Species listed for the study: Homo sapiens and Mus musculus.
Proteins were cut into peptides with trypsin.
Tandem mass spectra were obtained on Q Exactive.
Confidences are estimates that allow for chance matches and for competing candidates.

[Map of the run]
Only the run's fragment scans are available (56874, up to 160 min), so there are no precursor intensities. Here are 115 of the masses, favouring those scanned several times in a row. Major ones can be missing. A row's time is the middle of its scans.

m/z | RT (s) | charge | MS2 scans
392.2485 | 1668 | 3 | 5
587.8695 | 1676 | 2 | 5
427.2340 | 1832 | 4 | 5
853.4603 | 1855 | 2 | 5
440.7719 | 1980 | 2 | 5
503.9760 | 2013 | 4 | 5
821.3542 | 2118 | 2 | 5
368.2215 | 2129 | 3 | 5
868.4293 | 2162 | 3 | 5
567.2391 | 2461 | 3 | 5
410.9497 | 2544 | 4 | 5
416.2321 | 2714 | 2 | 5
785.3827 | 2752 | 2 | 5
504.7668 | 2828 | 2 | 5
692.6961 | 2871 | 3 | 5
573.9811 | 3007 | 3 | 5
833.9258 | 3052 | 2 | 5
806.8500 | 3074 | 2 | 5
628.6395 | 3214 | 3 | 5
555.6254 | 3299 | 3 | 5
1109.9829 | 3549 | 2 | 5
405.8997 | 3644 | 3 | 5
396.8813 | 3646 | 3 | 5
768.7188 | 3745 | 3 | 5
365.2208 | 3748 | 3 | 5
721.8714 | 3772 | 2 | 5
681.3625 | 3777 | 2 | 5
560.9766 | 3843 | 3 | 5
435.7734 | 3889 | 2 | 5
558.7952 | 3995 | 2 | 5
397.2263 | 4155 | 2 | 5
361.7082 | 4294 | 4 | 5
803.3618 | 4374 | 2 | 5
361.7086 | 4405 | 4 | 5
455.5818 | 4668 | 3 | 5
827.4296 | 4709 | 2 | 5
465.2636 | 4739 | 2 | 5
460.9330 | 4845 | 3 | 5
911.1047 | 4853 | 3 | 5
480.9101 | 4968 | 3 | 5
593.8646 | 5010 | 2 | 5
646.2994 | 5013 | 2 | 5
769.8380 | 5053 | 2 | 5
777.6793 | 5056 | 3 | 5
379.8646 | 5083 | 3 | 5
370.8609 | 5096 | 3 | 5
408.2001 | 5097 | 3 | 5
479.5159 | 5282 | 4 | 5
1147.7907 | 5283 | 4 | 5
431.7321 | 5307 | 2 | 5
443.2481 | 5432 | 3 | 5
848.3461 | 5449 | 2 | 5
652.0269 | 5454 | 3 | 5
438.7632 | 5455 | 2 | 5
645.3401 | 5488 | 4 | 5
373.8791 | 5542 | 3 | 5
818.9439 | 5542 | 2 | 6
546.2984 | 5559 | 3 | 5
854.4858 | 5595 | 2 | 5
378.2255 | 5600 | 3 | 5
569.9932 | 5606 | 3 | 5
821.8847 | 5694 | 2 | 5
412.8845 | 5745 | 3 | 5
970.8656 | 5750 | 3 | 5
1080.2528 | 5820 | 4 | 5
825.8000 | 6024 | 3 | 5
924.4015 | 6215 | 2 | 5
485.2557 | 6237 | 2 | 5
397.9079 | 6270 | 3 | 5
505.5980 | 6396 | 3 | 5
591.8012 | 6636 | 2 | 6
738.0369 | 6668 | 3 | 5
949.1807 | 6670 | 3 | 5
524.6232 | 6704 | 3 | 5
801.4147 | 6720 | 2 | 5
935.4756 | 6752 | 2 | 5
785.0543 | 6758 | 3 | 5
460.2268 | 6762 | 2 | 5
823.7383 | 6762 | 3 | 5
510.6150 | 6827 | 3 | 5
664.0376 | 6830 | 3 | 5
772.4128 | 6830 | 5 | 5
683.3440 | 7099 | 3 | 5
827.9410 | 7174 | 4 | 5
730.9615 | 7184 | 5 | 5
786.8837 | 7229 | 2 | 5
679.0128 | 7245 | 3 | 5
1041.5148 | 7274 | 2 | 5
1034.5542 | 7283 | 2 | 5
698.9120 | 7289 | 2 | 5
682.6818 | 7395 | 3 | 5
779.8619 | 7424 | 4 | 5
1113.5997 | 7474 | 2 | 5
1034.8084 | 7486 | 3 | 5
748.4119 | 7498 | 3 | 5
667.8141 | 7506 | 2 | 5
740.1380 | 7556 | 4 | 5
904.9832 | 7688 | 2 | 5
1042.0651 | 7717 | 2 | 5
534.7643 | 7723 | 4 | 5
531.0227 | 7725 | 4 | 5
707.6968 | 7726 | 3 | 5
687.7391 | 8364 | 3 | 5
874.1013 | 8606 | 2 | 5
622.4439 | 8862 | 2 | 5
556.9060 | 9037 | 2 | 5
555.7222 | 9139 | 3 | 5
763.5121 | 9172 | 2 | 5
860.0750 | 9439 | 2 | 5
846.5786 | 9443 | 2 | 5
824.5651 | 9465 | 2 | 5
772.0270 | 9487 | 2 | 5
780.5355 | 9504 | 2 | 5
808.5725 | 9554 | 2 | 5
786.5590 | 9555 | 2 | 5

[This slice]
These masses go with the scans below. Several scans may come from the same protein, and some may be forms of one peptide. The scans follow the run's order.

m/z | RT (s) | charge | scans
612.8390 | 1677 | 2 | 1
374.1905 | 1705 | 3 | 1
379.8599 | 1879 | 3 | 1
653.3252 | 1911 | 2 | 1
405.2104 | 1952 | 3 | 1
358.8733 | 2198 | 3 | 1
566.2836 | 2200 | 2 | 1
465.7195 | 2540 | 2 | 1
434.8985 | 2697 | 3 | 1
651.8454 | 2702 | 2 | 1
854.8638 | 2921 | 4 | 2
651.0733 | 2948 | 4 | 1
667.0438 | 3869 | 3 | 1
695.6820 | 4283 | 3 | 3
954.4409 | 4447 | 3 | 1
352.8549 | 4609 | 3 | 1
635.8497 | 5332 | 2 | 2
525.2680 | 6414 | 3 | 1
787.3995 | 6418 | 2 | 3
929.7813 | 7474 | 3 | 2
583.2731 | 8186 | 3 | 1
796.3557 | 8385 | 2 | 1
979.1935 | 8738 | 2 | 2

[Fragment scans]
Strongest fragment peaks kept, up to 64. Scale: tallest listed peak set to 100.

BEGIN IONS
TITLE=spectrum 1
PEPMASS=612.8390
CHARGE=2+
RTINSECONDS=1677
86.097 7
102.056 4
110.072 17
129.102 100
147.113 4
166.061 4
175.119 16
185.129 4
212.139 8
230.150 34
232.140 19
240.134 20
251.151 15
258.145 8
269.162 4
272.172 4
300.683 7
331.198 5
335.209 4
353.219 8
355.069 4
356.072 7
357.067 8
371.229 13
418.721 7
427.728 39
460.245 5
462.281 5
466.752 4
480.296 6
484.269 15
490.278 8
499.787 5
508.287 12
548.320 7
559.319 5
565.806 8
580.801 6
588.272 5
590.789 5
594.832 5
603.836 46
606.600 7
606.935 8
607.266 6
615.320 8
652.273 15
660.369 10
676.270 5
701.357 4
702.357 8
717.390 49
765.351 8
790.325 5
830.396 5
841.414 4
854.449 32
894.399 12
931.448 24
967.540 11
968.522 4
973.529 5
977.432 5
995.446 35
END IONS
Labelled peaks:
mz,ion
717.390,y7
603.836,precursor-H2O²⁺
427.728,y8²⁺
230.150,a2
854.449,y8
240.134,b2-H2O
232.140,y2
110.072,imm H
175.119,y1
484.269,y9²⁺
251.151,internal LH
371.229,b3
508.287,b4
967.540,y9
660.369,y6
258.145,b2
490.278,b4-H2O
353.219,b3-H2O
86.097,imm L/I
418.721,y8-H2O²⁺
548.320,y10²⁺
480.296,a4
559.319,y5
102.056,a1
Best match: EKLHGTVVEGR (confidence 0.99)
Protein: Isoform 6 of RNA binding protein fox-1 homolog 2 (RBFOX2, O43251-6) (or a close relative)
Probably co-isolated: TKTEISEM[Oxidation]NR (2+, m/z 612.80): b3 331.198, y5 652.273, y6 765.351, y7 894.399, y8 995.446

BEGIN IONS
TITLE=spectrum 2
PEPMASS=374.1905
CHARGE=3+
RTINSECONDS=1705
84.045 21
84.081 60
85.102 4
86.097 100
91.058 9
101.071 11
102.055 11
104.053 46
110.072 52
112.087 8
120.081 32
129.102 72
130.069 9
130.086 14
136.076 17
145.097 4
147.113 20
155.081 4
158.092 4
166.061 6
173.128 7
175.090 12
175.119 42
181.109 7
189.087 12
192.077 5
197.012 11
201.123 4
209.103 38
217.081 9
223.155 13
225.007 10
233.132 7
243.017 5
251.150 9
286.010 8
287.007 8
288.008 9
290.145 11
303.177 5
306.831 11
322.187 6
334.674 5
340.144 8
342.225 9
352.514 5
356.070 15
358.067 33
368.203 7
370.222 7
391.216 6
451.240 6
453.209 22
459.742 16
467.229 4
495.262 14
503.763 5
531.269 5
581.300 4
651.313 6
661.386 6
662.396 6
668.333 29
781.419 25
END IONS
Labelled peaks:
mz,ion
86.097,imm L/I
84.081,imm K-NH3
110.072,imm H
104.053,imm M
175.119,y1
209.103,internal AH
668.333,y5
781.419,y6
453.209,y3
136.076,imm Y
459.742,y7²⁺
495.262,y8²⁺
223.155,internal HI-CO
175.090,a2
306.831,y7³⁺
290.145,y2
251.150,internal HI
112.087,imm R-NH3
340.144,b3
173.128,internal IS-CO
181.109,internal AH-CO
322.187,internal AHI
391.216,y6²⁺
651.313,y5-NH3
334.674,y5²⁺
581.300,y4
158.092,y1-NH3
201.123,internal IS
Best match: MAHISKYDR (confidence 0.99)
Protein: DNA mismatch repair protein Msh6 (MSH6, P52701)

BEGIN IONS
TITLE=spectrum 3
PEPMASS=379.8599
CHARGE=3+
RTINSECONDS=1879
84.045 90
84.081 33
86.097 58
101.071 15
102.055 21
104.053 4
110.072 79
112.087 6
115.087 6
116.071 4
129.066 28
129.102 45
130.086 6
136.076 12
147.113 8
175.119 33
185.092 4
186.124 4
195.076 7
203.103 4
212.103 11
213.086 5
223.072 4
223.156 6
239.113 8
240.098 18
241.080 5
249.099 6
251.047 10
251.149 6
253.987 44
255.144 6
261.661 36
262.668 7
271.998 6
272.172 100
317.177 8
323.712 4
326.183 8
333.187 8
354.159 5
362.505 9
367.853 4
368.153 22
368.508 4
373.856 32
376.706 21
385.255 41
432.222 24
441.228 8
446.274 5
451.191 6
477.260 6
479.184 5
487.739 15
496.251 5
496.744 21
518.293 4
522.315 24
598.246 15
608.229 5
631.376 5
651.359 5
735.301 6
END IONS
Labelled peaks:
mz,ion
272.172,y2
84.045,imm E-H2O
110.072,imm H
86.097,imm L/I
385.255,y3
261.661,y4²⁺
175.119,y1
373.856,precursor-H2O³⁺
432.222,y7-H2O²⁺
522.315,y4
368.153,b3-H2O
102.055,imm E
376.706,y6²⁺
496.744,y8-NH3²⁺
240.098,b2-NH3
598.246,b5-H2O
101.071,a1
326.183,y5²⁺
317.177,y5-H2O²⁺
441.228,y7²⁺
239.113,b2-H2O
112.087,imm R-NH3
223.156,internal HI-CO
255.144,y2-NH3
735.301,b6-H2O
251.149,internal HI
496.251,y8-H2O²⁺
651.359,y5
Best match: QQETEHIPR (confidence 0.75) / QQETEHLPR (confidence 0.25)
These differ only by I and L, which have the same mass.
Protein: Protein CIP2A (CIP2A, Q8TCG1)

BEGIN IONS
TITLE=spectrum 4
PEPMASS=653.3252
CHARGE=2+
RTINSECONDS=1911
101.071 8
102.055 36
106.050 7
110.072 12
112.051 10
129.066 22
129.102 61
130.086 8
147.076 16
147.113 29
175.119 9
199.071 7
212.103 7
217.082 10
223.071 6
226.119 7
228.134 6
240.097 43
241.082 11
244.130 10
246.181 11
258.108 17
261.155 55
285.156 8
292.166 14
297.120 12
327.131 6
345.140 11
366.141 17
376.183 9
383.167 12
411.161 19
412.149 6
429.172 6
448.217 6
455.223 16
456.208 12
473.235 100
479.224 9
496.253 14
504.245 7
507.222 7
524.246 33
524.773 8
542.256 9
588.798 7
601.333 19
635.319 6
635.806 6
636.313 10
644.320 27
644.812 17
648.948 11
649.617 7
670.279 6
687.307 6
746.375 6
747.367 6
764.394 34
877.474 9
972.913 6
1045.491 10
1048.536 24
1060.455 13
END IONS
Labelled peaks:
mz,ion
473.235,y4
129.102,y1-H2O
261.155,y2
240.097,b2-H2O
102.055,a1
764.394,y6
524.246,b5-H2O
147.113,y1
644.320,precursor-H2O²⁺
1048.536,y9
601.333,y5
411.161,b4-H2O
258.108,b2
644.812,precursor-NH3²⁺
455.223,y4-H2O
292.166,internal YK
456.208,y4-NH3
297.120,b3-H2O
241.082,b2-NH3
1045.491,b9
244.130,y2-NH3
877.474,y7
376.183,y3
542.256,b5
130.086,y1-NH3
524.773,y9²⁺
101.071,imm Q
285.156,internal GNI
588.798,y10²⁺
504.245,internal YKPN[Deamidated]
429.172,b4
687.307,b6-H2O
747.367,y6-NH3
448.217,internal GNIY
327.131,internal PN[Deamidated]N
412.149,b4-NH3
228.134,internal NI
Best match: EQGNIYKPN[Deamidated]NK (confidence 0.98)
Protein: Caveolin-1 (CAV1, Q03135)

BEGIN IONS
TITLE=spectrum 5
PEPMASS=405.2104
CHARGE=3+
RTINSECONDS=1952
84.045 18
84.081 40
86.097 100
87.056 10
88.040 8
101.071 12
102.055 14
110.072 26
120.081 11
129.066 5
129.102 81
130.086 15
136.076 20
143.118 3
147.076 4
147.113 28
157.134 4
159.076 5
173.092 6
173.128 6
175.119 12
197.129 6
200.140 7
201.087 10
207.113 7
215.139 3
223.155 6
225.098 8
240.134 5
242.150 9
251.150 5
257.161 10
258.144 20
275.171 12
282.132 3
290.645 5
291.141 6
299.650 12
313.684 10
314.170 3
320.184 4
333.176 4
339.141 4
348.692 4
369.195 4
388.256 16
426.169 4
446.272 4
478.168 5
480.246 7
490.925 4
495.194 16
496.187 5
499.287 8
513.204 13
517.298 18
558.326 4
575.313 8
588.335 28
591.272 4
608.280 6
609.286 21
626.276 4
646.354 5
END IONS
Labelled peaks:
mz,ion
86.097,imm L/I
129.102,y1-H2O
84.081,imm K-NH3
588.335,y5
147.113,y1
110.072,imm H
258.144,y2-NH3
84.045,imm E-H2O
517.298,y4
388.256,y3
495.194,b5-H2O
130.086,y1-NH3
102.055,imm E
513.204,b5
101.071,imm Q
275.171,y2
87.056,a1
201.087,internal AE
257.161,y2-H2O
242.150,internal IQ
499.287,y4-H2O
225.098,internal SH
608.280,b6-H2O
173.092,internal AE-CO
339.141,b3
426.169,b4
314.170,internal IAE
Best match: NSHSSIAEIQK (confidence 0.99)
Protein: Vacuolar protein sorting-associated protein 37A (VPS37A, Q8NEZ2)

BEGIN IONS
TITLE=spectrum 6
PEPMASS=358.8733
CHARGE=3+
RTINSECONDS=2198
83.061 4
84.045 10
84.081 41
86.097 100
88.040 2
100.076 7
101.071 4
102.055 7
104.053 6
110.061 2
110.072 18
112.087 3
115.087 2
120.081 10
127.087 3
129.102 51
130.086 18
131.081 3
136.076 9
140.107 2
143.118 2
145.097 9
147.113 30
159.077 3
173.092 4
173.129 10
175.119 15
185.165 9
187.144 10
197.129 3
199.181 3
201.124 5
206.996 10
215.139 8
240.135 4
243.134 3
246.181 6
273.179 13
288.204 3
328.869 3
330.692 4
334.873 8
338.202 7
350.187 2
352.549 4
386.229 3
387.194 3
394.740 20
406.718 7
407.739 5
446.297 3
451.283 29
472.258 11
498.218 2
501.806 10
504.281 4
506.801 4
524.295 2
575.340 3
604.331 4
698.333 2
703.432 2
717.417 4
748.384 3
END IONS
Labelled peaks:
mz,ion
86.097,imm L/I
129.102,y1-H2O
84.081,imm K-NH3
147.113,y1
130.086,y1-NH3
472.258,y8-H2O²⁺
84.045,imm E-H2O
215.139,a2
102.055,imm E
246.181,y2
407.739,y7-H2O²⁺
575.340,y5
243.134,b2
446.297,y4
698.333,b6-H2O
703.432,y6
Best match: LEEKESLVK (confidence 0.99)
Protein: Protein CIP2A (CIP2A, Q8TCG1)

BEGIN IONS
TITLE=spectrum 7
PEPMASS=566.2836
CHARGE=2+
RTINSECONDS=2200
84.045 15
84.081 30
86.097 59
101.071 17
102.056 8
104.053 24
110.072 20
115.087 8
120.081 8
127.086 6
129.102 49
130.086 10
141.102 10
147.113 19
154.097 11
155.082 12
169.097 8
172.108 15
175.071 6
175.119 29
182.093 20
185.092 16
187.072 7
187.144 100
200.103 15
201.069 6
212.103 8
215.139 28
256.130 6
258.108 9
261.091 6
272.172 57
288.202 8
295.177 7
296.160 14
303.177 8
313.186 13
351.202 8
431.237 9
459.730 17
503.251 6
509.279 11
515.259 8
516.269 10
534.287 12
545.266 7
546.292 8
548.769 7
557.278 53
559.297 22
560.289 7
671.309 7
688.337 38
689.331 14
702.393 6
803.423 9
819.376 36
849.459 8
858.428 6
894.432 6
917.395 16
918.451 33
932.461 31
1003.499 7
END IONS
Labelled peaks:
mz,ion
86.097,imm L/I
557.278,precursor-H2O²⁺
688.337,y5
819.376,y6
932.461,y7
175.119,y1
104.053,imm M
559.297,y4
182.093,b2-H2O
101.071,a1
200.103,b2
172.108,a2
84.045,imm E-H2O
296.160,b3-NH3
313.186,b3
431.237,y3
303.177,y2
102.056,imm E
295.177,b3-H2O
671.309,y5-NH3
1003.499,y8
Best match: QALMEQQQR (confidence 0.99)
Protein: Intersectin-2 (ITSN2, Q9NZM3)

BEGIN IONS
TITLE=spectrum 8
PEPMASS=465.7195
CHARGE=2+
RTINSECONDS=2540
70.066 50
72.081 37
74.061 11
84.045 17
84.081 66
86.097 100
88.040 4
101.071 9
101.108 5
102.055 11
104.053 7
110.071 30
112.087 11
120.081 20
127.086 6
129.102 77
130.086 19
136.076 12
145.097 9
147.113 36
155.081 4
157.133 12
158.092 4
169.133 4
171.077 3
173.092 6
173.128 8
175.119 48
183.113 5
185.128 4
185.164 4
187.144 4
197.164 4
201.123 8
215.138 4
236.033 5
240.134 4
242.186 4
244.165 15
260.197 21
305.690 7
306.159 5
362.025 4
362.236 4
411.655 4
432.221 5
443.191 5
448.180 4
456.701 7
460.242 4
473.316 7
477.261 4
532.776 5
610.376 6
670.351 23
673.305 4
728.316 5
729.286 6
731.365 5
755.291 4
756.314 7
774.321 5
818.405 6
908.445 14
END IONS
Labelled peaks:
mz,ion
86.097,imm L/I
175.119,y1
136.076,imm Y
112.087,imm R-NH3
173.128,a2
201.123,b2
756.314,b6
183.113,b2-H2O
158.092,y1-NH3
88.040,imm D
Best match: SIDNYYR (confidence 0.40)
Protein: Protocadherin gamma-A7 (PCDHGA7, Q9Y5G6), if the peptide is right

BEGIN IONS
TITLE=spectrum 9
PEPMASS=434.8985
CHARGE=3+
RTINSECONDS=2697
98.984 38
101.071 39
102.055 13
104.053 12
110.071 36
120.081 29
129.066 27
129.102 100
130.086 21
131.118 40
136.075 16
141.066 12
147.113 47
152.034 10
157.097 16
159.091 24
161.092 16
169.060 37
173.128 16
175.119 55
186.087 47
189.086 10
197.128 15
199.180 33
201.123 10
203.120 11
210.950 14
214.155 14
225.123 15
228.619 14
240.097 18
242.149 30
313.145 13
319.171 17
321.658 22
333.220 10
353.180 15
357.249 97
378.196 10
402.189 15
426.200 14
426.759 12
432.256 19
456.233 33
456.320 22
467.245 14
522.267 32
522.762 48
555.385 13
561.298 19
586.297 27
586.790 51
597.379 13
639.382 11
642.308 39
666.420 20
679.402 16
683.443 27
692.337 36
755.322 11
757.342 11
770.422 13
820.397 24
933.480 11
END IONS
Labelled peaks:
mz,ion
175.119,y1
586.790,y9-NH3²⁺
522.762,y8-NH3²⁺
101.071,imm Q
692.337,y5
522.267,y8-H2O²⁺
242.149,b2
586.297,y9-H2O²⁺
820.397,y6
561.298,y4
432.256,y3
402.189,y6-NH3²⁺
225.123,b2-NH3
353.180,b3-NH3
214.155,a2
467.245,y7²⁺
102.055,imm E
104.053,imm M
933.480,y7
Best match: LQQLQMEKER (confidence 0.99)
Protein: Transcriptional coactivator YAP1 (YAP1, P46937)

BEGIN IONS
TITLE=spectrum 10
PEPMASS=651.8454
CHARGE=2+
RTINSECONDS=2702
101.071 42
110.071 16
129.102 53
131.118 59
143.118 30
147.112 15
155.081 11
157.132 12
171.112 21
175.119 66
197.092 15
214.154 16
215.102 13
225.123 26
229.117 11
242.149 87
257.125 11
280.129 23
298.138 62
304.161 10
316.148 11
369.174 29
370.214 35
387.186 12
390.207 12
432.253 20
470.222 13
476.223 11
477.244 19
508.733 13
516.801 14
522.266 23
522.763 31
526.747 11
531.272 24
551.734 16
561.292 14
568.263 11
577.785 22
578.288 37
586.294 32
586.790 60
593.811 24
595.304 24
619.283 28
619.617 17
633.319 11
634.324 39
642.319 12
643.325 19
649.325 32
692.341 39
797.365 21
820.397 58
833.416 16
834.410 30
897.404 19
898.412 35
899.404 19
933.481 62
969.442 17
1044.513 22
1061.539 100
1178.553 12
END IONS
The same neutral mass as scan 9, in a different charge state and at about the same time. Shared peaks include scan 9's b2, y1, y3, y4, y5, y6 and y7.
Labelled peaks:
mz,ion
1061.539,y8
242.149,b2
175.119,y1
933.481,y7
586.790,y9-NH3²⁺
820.397,y6
101.071,imm Q
692.341,y5
586.294,y9-H2O²⁺
522.763,y8-NH3²⁺
369.174,internal EKE-H2O
225.123,b2-NH3
595.304,y9²⁺
531.272,y8²⁺
522.266,y8-H2O²⁺
1044.513,y8-NH3
432.253,y3
643.325,precursor-NH3²⁺
214.154,a2
561.292,y4
387.186,internal EKE
257.125,internal QQ
304.161,y2
Best match: LQQLQMEKER (confidence 0.99)
Protein: Transcriptional coactivator YAP1 (YAP1, P46937)

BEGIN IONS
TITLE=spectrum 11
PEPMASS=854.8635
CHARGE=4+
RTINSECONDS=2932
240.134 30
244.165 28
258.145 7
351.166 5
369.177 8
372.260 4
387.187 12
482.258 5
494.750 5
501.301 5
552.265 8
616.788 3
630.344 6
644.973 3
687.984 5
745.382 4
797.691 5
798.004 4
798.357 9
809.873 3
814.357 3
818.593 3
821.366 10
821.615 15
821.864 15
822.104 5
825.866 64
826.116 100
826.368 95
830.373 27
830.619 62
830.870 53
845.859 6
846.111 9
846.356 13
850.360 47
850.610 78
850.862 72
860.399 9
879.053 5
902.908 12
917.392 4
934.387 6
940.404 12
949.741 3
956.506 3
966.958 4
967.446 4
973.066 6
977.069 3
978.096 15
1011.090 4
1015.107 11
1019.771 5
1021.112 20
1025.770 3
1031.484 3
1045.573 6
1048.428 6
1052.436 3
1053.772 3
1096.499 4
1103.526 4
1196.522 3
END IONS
Labelled peaks: no assignments
Best match: unknown

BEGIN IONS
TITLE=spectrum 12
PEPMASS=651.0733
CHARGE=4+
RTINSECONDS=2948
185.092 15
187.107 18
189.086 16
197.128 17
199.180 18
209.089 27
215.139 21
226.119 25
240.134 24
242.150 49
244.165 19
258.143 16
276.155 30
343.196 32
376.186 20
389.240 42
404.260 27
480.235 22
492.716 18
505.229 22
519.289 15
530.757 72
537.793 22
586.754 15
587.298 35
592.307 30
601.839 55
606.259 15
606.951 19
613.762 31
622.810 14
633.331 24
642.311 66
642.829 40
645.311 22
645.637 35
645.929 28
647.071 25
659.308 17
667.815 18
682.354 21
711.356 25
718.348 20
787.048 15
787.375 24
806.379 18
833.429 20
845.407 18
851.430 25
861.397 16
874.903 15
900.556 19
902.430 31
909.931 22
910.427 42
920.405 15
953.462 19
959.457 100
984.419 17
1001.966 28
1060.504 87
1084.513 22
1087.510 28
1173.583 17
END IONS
Labelled peaks:
mz,ion
910.427,y16²⁺ 13C
1001.966,y18²⁺
711.356,y6
226.119,b2-NH3
787.375,y21³⁺ 13C
633.331,b12-H2O²⁺
1084.513,y9
909.931,y16²⁺
682.354,b13-NH3²⁺
953.462,y8
606.951,y16³⁺
861.397,y15²⁺
519.289,y4-H2O
787.048,y21³⁺
Best match: NKVEKPSPSTTNPHMNQSSNYLK (confidence 0.90)
Protein: Ligand-dependent nuclear receptor-interacting factor 1 (LRIF1, Q5T3J3)

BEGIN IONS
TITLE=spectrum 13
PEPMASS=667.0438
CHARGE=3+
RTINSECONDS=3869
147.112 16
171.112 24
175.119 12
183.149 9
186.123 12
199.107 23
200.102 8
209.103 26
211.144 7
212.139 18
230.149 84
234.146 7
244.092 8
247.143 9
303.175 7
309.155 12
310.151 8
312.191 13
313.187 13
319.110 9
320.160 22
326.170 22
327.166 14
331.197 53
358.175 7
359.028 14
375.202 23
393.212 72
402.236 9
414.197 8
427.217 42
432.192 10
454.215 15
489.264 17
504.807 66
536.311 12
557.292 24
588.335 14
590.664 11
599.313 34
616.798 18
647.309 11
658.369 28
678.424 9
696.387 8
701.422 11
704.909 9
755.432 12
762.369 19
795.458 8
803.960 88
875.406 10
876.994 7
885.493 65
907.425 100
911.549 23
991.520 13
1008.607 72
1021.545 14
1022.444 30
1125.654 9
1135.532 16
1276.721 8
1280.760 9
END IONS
Labelled peaks:
mz,ion
803.960,y16²⁺
230.149,b2
1008.607,y10
393.212,b3
504.807,y10²⁺
885.493,y17²⁺
331.197,y3
599.313,internal PTQSGK
171.112,internal PT-CO
911.549,y9
199.107,internal PT
375.202,b3-H2O
212.139,b2-H2O
489.264,y5
147.112,y1
588.335,y6
327.166,internal PTQ
991.520,b9
313.187,y3-H2O
536.311,y16³⁺
309.155,internal PTQ-H2O
186.123,internal GK
755.432,y15²⁺
701.422,y7
590.664,y17³⁺
183.149,internal PL-CO
402.236,y4
704.909,y14²⁺
1280.760,y13
414.197,internal PTQS
234.146,y2
211.144,internal PL
Best match: TKYPTQSGKPPLLVSAPSK (confidence 0.99)
Protein: ATP-dependent RNA helicase DDX24 (DDX24, Q9GZR7)

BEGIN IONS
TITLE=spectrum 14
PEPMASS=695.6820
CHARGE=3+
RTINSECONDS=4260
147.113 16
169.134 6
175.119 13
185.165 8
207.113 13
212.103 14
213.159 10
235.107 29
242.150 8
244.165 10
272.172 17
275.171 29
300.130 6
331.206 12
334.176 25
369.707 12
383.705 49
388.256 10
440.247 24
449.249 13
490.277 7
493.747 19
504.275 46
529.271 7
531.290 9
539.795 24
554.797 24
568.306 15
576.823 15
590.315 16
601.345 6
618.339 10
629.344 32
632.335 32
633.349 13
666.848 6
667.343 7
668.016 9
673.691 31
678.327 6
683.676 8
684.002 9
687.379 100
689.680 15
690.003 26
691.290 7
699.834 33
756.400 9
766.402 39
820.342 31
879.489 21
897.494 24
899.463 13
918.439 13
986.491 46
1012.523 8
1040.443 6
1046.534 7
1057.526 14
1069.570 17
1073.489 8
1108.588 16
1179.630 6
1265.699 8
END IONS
Labelled peaks:
mz,ion
820.342,b8
690.003,precursor-NH3³⁺
1069.570,y9
147.113,y1
689.680,precursor-H2O³⁺
899.463,y7
633.349,y11²⁺
1073.489,b11
1265.699,y11
Best match: RSDSASSEPVGIYQGFEKK (confidence 0.90)
Protein: Protein kinase C delta type (PRKCD, Q05655)

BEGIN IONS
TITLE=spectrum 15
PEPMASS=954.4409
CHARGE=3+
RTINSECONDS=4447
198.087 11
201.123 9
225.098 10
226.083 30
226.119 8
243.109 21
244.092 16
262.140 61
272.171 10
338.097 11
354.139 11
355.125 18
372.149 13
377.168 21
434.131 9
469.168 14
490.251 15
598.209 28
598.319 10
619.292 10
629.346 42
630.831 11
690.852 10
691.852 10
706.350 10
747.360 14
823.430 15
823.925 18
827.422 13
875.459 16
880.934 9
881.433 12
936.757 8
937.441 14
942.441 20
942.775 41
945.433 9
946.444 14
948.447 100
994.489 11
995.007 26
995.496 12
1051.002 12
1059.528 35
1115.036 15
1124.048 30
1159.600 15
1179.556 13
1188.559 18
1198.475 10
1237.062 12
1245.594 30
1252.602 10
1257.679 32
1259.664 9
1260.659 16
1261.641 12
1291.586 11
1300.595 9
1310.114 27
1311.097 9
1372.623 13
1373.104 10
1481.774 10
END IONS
Labelled peaks:
mz,ion
948.447,precursor-H2O³⁺
262.140,y2
1059.528,y18²⁺
1245.594,y21²⁺
226.083,b2-NH3
1124.048,y19²⁺
598.209,b5-NH3
1310.114,y22²⁺
995.007,y17²⁺
243.109,b2
377.168,y3
355.125,b3-NH3
823.925,y14²⁺ 13C
1188.559,y20²⁺
1260.659,y11
875.459,y7
490.251,y4
1115.036,y19-H2O²⁺
823.430,y14²⁺
1159.600,y10
747.360,y6
469.168,b4-NH3
1179.556,y20-H2O²⁺
372.149,b3
1051.002,y18-NH3²⁺
881.433,y15²⁺ 13C
1237.062,y21-NH3²⁺
630.831,y11²⁺
1291.586,b22-H2O²⁺
354.139,b3-H2O
1198.475,b10-H2O
225.098,b2-H2O
619.292,y5
880.934,y15²⁺
1300.595,b22²⁺
Best match: QNENEEEN[Deamidated]LDKEQTGNLKQELDDK (confidence 0.70) / QNENEEENLDKEQ[Deamidated]TGNLKQELDDK (confidence 0.25)
Positional isomers that this scan does not fully resolve.
Protein: ATP-dependent RNA helicase DDX24 (DDX24, Q9GZR7)

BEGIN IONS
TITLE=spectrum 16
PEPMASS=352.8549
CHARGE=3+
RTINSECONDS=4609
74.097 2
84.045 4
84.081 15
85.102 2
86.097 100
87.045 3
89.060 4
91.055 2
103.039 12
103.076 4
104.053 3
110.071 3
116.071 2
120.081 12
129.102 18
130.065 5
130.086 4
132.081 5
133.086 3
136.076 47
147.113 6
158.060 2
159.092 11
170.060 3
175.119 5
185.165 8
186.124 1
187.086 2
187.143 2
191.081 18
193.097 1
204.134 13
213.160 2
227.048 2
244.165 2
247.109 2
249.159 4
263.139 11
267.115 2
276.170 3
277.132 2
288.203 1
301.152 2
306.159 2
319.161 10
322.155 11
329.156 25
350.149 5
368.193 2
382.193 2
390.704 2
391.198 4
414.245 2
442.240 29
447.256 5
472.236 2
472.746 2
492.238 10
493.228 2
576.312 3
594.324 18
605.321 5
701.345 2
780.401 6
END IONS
Labelled peaks:
mz,ion
86.097,imm L/I
136.076,imm Y
594.324,y5
129.102,y1-H2O
84.081,imm K-NH3
204.134,y2
120.081,imm F
159.092,imm W
322.155,internal YW-CO
319.161,y3
780.401,y6
147.113,y1
350.149,internal YW
447.256,y4
130.086,y1-NH3
249.159,a2
391.198,internal FKD
276.170,internal FK
576.312,y5-H2O
390.704,y6²⁺
382.193,y6-NH3²⁺
472.236,y7²⁺
301.152,y3-H2O
186.124,y2-H2O
Best match: IYWFKDGK (confidence 0.99)
Protein: Palladin (PALLD, Q8WX93)

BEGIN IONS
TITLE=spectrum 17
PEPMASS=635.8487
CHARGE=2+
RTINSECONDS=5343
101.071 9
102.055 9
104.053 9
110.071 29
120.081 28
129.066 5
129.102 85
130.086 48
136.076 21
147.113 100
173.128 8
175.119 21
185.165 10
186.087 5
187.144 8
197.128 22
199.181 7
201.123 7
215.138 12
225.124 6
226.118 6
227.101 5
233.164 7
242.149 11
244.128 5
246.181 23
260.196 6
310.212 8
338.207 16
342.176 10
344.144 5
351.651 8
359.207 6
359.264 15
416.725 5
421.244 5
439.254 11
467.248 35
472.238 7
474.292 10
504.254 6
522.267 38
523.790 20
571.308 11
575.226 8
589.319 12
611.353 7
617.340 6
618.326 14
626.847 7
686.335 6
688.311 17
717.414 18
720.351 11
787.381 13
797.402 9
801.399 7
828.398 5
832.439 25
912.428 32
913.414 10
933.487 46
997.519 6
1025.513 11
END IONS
Labelled peaks:
mz,ion
147.113,y1
129.102,y1-H2O
130.086,y1-NH3
933.487,y8
467.248,y8²⁺
912.428,b8
832.439,y7
246.181,y2
197.128,a2
523.790,y9²⁺
717.414,y6
338.207,b3
359.264,y3
589.319,y5
215.138,internal IT
439.254,b4
1025.513,b9
571.308,y5-H2O
474.292,y4
797.402,b7
101.071,imm Q
187.144,internal IT-CO
310.212,a3
472.238,internal KDDL
626.847,precursor-H2O²⁺
359.207,y6²⁺
997.519,a9
504.254,b9-H2O²⁺
225.124,b2
244.128,internal DK
416.725,y7²⁺
421.244,b4-H2O
344.144,internal DDL
Best match: [Gln->pyro-Glu]-QIITDKDDLVK (confidence 0.99)
Protein: Vacuolar protein sorting-associated protein 37A (VPS37A, Q8NEZ2)

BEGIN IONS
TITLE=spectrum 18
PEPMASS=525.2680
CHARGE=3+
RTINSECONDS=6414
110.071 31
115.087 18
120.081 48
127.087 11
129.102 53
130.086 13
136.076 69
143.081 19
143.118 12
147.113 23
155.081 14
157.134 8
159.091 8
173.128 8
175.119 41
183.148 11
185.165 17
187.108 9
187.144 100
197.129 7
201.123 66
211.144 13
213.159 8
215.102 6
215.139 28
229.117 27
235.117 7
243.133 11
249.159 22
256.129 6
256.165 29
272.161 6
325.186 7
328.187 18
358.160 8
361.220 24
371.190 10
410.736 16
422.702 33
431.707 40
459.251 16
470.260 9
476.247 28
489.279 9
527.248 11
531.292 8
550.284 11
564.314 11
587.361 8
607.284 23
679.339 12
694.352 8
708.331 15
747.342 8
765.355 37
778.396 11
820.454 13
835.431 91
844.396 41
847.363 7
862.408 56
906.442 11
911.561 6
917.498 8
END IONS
Labelled peaks:
mz,ion
862.408,y8
844.396,y8-H2O
175.119,y1
431.707,y8²⁺
765.355,y7
422.702,y8-H2O²⁺
256.165,b3
476.247,y4
361.220,y3
607.284,y5
143.081,b2
115.087,a2
328.187,internal LVD
708.331,y6
470.260,b5
358.160,internal DLE
747.342,y7-H2O
256.129,internal PGT
Best match: AALVDLEPGTMDSVR (confidence 0.99)
Protein: Tubulin beta-6 chain (TUBB6, Q9BUF5)

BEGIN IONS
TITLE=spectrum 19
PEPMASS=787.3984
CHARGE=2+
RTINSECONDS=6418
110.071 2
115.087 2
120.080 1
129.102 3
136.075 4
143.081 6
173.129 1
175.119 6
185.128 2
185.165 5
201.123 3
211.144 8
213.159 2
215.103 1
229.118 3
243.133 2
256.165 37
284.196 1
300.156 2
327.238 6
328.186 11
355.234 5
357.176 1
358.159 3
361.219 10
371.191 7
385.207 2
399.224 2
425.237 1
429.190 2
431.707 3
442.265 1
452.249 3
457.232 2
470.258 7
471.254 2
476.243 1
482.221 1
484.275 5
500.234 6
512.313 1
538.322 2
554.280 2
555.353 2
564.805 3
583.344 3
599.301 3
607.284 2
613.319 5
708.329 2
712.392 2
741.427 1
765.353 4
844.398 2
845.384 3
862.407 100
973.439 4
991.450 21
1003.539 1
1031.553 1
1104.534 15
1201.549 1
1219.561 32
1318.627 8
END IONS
Same neutral mass as scan 18, in a different charge state and at about the same time. The peaks in common include that scan's y1, y3, y4, y5, y6, y7, y8 and y8²⁺.
Labelled peaks:
mz,ion
862.407,y8
256.165,b3
1219.561,y11
991.450,y9
1104.534,y10
328.186,internal LVD
361.219,y3
1318.627,y12
470.258,b5
143.081,b2
175.119,y1
327.238,a4
355.234,b4
185.165,internal LV-CO
765.353,y7
973.439,y9-H2O
431.707,y8²⁺
583.344,b6
452.249,b5-H2O
845.384,y8-NH3
229.118,internal DL
201.123,internal DL-CO
358.159,internal DLE
399.224,internal ALVD
213.159,internal LV
115.087,a2
243.133,internal LE
185.128,internal AL
555.353,a6
457.232,internal VDLE
844.398,y8-H2O
607.284,y5
712.392,b7
708.329,y6
442.265,a5
284.196,internal ALV
1201.549,y11-H2O
215.103,internal VD
476.243,y4
Best match: AALVDLEPGTMDSVR (confidence 0.99)
Protein: Tubulin beta-6 chain (TUBB6, Q9BUF5)

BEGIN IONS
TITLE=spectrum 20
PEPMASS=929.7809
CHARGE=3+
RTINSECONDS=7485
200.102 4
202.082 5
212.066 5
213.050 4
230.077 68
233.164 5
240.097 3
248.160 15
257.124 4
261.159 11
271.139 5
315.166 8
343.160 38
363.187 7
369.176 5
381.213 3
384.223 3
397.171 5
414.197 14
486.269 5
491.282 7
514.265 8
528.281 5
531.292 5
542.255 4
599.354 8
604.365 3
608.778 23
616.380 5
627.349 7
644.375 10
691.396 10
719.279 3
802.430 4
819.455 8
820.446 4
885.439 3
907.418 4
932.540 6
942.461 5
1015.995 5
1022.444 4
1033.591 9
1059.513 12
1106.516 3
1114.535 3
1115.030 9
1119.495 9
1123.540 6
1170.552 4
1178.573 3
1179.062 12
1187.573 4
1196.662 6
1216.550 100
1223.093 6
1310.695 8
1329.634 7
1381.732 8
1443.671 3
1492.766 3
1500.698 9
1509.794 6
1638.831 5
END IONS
Labelled peaks:
mz,ion
230.077,b2
343.160,b3
248.160,y2
414.197,b4
1059.513,y18²⁺
1179.062,y20-NH3²⁺
691.396,y6
1033.591,y9
1115.030,y19-NH3²⁺
1381.732,y12
1310.695,y11
514.265,a5
819.455,y7
315.166,a3
491.282,y4
363.187,y3
1223.093,y21²⁺
932.540,y8
1123.540,y19²⁺
1196.662,y10
1509.794,y13
212.066,b2-H2O
1015.995,y17²⁺
397.171,b4-NH3
942.461,y16²⁺
202.082,a2
1638.831,y14
1187.573,y20²⁺
213.050,b2-NH3
200.102,internal AQ
542.255,b5
257.124,internal QQ
802.430,y7-NH3
1178.573,y20-H2O²⁺
1114.535,y19-H2O²⁺
604.365,y5
885.439,y15²⁺
1492.766,y13-NH3
Best match: DNLAQQSFNMEQANYTIQSLKDTK (confidence 0.99)
Protein: Charged multivesicular body protein 5 (CHMP5, Q9NZZ3)
Probably co-isolated: LFVGNLPPDITEEEMR (2+, m/z 930.47): b2 261.159, b5 531.292, b6 644.375, y7 907.418, y8 1022.444, y9 1119.495, y10 1216.550, y11 1329.634, y12 1443.671, y13 1500.698

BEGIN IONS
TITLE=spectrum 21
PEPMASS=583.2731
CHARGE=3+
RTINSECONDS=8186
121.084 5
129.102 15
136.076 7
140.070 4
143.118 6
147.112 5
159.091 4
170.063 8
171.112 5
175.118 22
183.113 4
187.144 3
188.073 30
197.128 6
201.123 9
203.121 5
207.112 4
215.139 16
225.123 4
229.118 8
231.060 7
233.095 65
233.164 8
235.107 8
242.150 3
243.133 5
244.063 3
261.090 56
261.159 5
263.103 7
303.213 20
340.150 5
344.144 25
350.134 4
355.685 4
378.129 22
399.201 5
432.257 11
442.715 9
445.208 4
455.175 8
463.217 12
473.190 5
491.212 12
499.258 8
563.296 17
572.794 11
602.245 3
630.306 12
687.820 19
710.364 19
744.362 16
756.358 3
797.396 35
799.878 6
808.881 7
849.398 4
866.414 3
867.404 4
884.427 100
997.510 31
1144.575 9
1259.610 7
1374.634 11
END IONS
Labelled peaks:
mz,ion
884.427,y7
233.095,a2
261.090,b2
797.396,y6
997.510,y8
344.144,internal IDD
175.118,y1
378.129,internal DDF
303.213,y2
710.364,y5
687.820,y11²⁺
563.296,y4
744.362,y12²⁺
215.139,internal EI-CO
463.217,internal DFLS
491.212,internal IDDF
630.306,y10²⁺
572.794,y9²⁺
1374.634,y11
432.257,y3
1144.575,y9
442.715,y7²⁺
201.123,internal LS
499.258,y8²⁺
229.118,internal ID
235.107,internal SF
233.164,internal FL-CO
263.103,internal DF
808.881,y13²⁺
231.060,internal DD
1259.610,y10
799.878,y13-H2O²⁺
473.190,internal EIDD
243.133,internal EI
399.201,y6²⁺
261.159,internal FL
225.123,internal EI-H2O
867.404,y7-NH3
207.112,internal SF-CO
355.685,y5²⁺
183.113,internal LS-H2O
866.414,y7-H2O
Best match: MEIDDFLSSFMEKR (confidence 0.99)
Protein: Vacuolar protein sorting-associated protein 37A (VPS37A, Q8NEZ2)

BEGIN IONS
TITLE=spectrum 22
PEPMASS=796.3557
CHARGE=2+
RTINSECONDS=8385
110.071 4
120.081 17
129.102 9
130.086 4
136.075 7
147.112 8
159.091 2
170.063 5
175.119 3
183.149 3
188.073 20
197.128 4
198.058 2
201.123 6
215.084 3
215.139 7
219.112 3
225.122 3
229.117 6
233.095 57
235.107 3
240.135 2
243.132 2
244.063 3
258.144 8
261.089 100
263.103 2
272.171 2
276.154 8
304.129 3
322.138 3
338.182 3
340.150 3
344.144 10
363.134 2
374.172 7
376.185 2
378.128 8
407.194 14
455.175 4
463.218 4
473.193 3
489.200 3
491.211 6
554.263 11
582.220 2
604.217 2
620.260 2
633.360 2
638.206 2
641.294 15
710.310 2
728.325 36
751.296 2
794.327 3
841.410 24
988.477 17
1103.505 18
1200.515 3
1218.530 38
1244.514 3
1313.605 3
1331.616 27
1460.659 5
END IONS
Compared with scan 21, the neutral mass is about 156.10 Da lighter. Shared peaks include scan 21's b2. Shifted by that mass: that scan's y2 to 147.112 (y1 here), y3 to 276.154 (y2 here), y4 to 407.194 (y3 here), y5 to 554.263 (y4 here), y6 to 641.294 (y5 here).
Labelled peaks:
mz,ion
261.089,b2
233.095,a2
1218.530,y10
728.325,y6
1331.616,y11
841.410,y7
1103.505,y9
988.477,y8
120.081,imm F
641.294,y5
407.194,y3
554.263,y4
344.144,internal IDD
129.102,y1-H2O
147.112,y1
276.154,y2
378.128,internal DDF
258.144,y2-H2O
215.139,internal EI-CO
374.172,b3
491.211,internal IDDF
229.117,internal ID
201.123,internal LS
1460.659,y12
463.218,internal DFLS
130.086,y1-NH3
322.138,internal SSF
489.200,b4
235.107,internal SF
1200.515,y10-H2O
1313.605,y11-H2O
304.129,internal SSF-H2O
225.122,internal EI-H2O
243.132,internal EI
263.103,internal DF
376.185,internal DFL
710.310,y6-H2O
751.296,b6
Best match: MEIDDFLSSFMEK (confidence 0.99)
Protein: Vacuolar protein sorting-associated protein 37A (VPS37A, Q8NEZ2)

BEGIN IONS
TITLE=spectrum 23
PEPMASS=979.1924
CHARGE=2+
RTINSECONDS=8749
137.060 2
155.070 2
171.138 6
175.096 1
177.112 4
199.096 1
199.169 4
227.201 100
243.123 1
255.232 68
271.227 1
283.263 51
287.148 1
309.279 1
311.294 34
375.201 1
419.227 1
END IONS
Labelled peaks: no assignments
Best match: no confident match

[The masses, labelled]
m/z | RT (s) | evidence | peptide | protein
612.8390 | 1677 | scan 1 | EKLHGTVVEGR | RBFOX2 (or a close relative)
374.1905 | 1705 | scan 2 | MAHISKYDR | MSH6
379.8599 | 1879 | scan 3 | QQETEHIPR (I or L uncertain) | CIP2A
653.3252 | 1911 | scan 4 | EQGNIYKPN[Deamidated]NK | CAV1
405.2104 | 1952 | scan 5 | NSHSSIAEIQK | VPS37A
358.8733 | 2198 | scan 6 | LEEKESLVK | CIP2A
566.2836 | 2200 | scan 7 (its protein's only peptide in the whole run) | QALMEQQQR | ITSN2 (rests on one peptide)
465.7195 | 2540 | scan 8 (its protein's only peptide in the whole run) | SIDNYYR (only a guess) | PCDHGA7, if the peptide is right (rests on one peptide)
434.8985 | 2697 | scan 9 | LQQLQMEKER | YAP1
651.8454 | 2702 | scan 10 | LQQLQMEKER | YAP1
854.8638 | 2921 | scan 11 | unknown | -
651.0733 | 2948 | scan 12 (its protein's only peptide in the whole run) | NKVEKPSPSTTNPHMNQSSNYLK | LRIF1 (rests on one peptide)
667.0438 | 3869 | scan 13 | TKYPTQSGKPPLLVSAPSK | DDX24
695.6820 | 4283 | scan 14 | RSDSASSEPVGIYQGFEKK | PRKCD
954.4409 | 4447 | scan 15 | QNENEEEN[Deamidated]LDKEQTGNLKQELDDK (site uncertain) | DDX24
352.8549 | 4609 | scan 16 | IYWFKDGK | PALLD
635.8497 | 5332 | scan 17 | [Gln->pyro-Glu]-QIITDKDDLVK | VPS37A
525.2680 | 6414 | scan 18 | AALVDLEPGTMDSVR | TUBB6
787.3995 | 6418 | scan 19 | AALVDLEPGTMDSVR | TUBB6
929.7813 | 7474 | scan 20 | DNLAQQSFNMEQANYTIQSLKDTK | CHMP5
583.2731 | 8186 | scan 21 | MEIDDFLSSFMEKR | VPS37A
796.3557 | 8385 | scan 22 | MEIDDFLSSFMEK | VPS37A
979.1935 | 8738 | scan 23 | unknown | -

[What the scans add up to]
- Scans 3 and 6: 2 peptides of Protein CIP2A (CIP2A, Q8TCG1). These scans cover residues 558-566 and 864-872 of its 905 residues.
- Scans 5, 17, 21 and 22: 4 peptides of Vacuolar protein sorting-associated protein 37A (VPS37A, Q8NEZ2). These scans cover residues 38-48, 264-274 and 357-370 of its 397 residues.
- Scans 13 and 15: 2 peptides of ATP-dependent RNA helicase DDX24 (DDX24, Q9GZR7). These scans cover residues 353-376 and 807-825 of its 859 residues.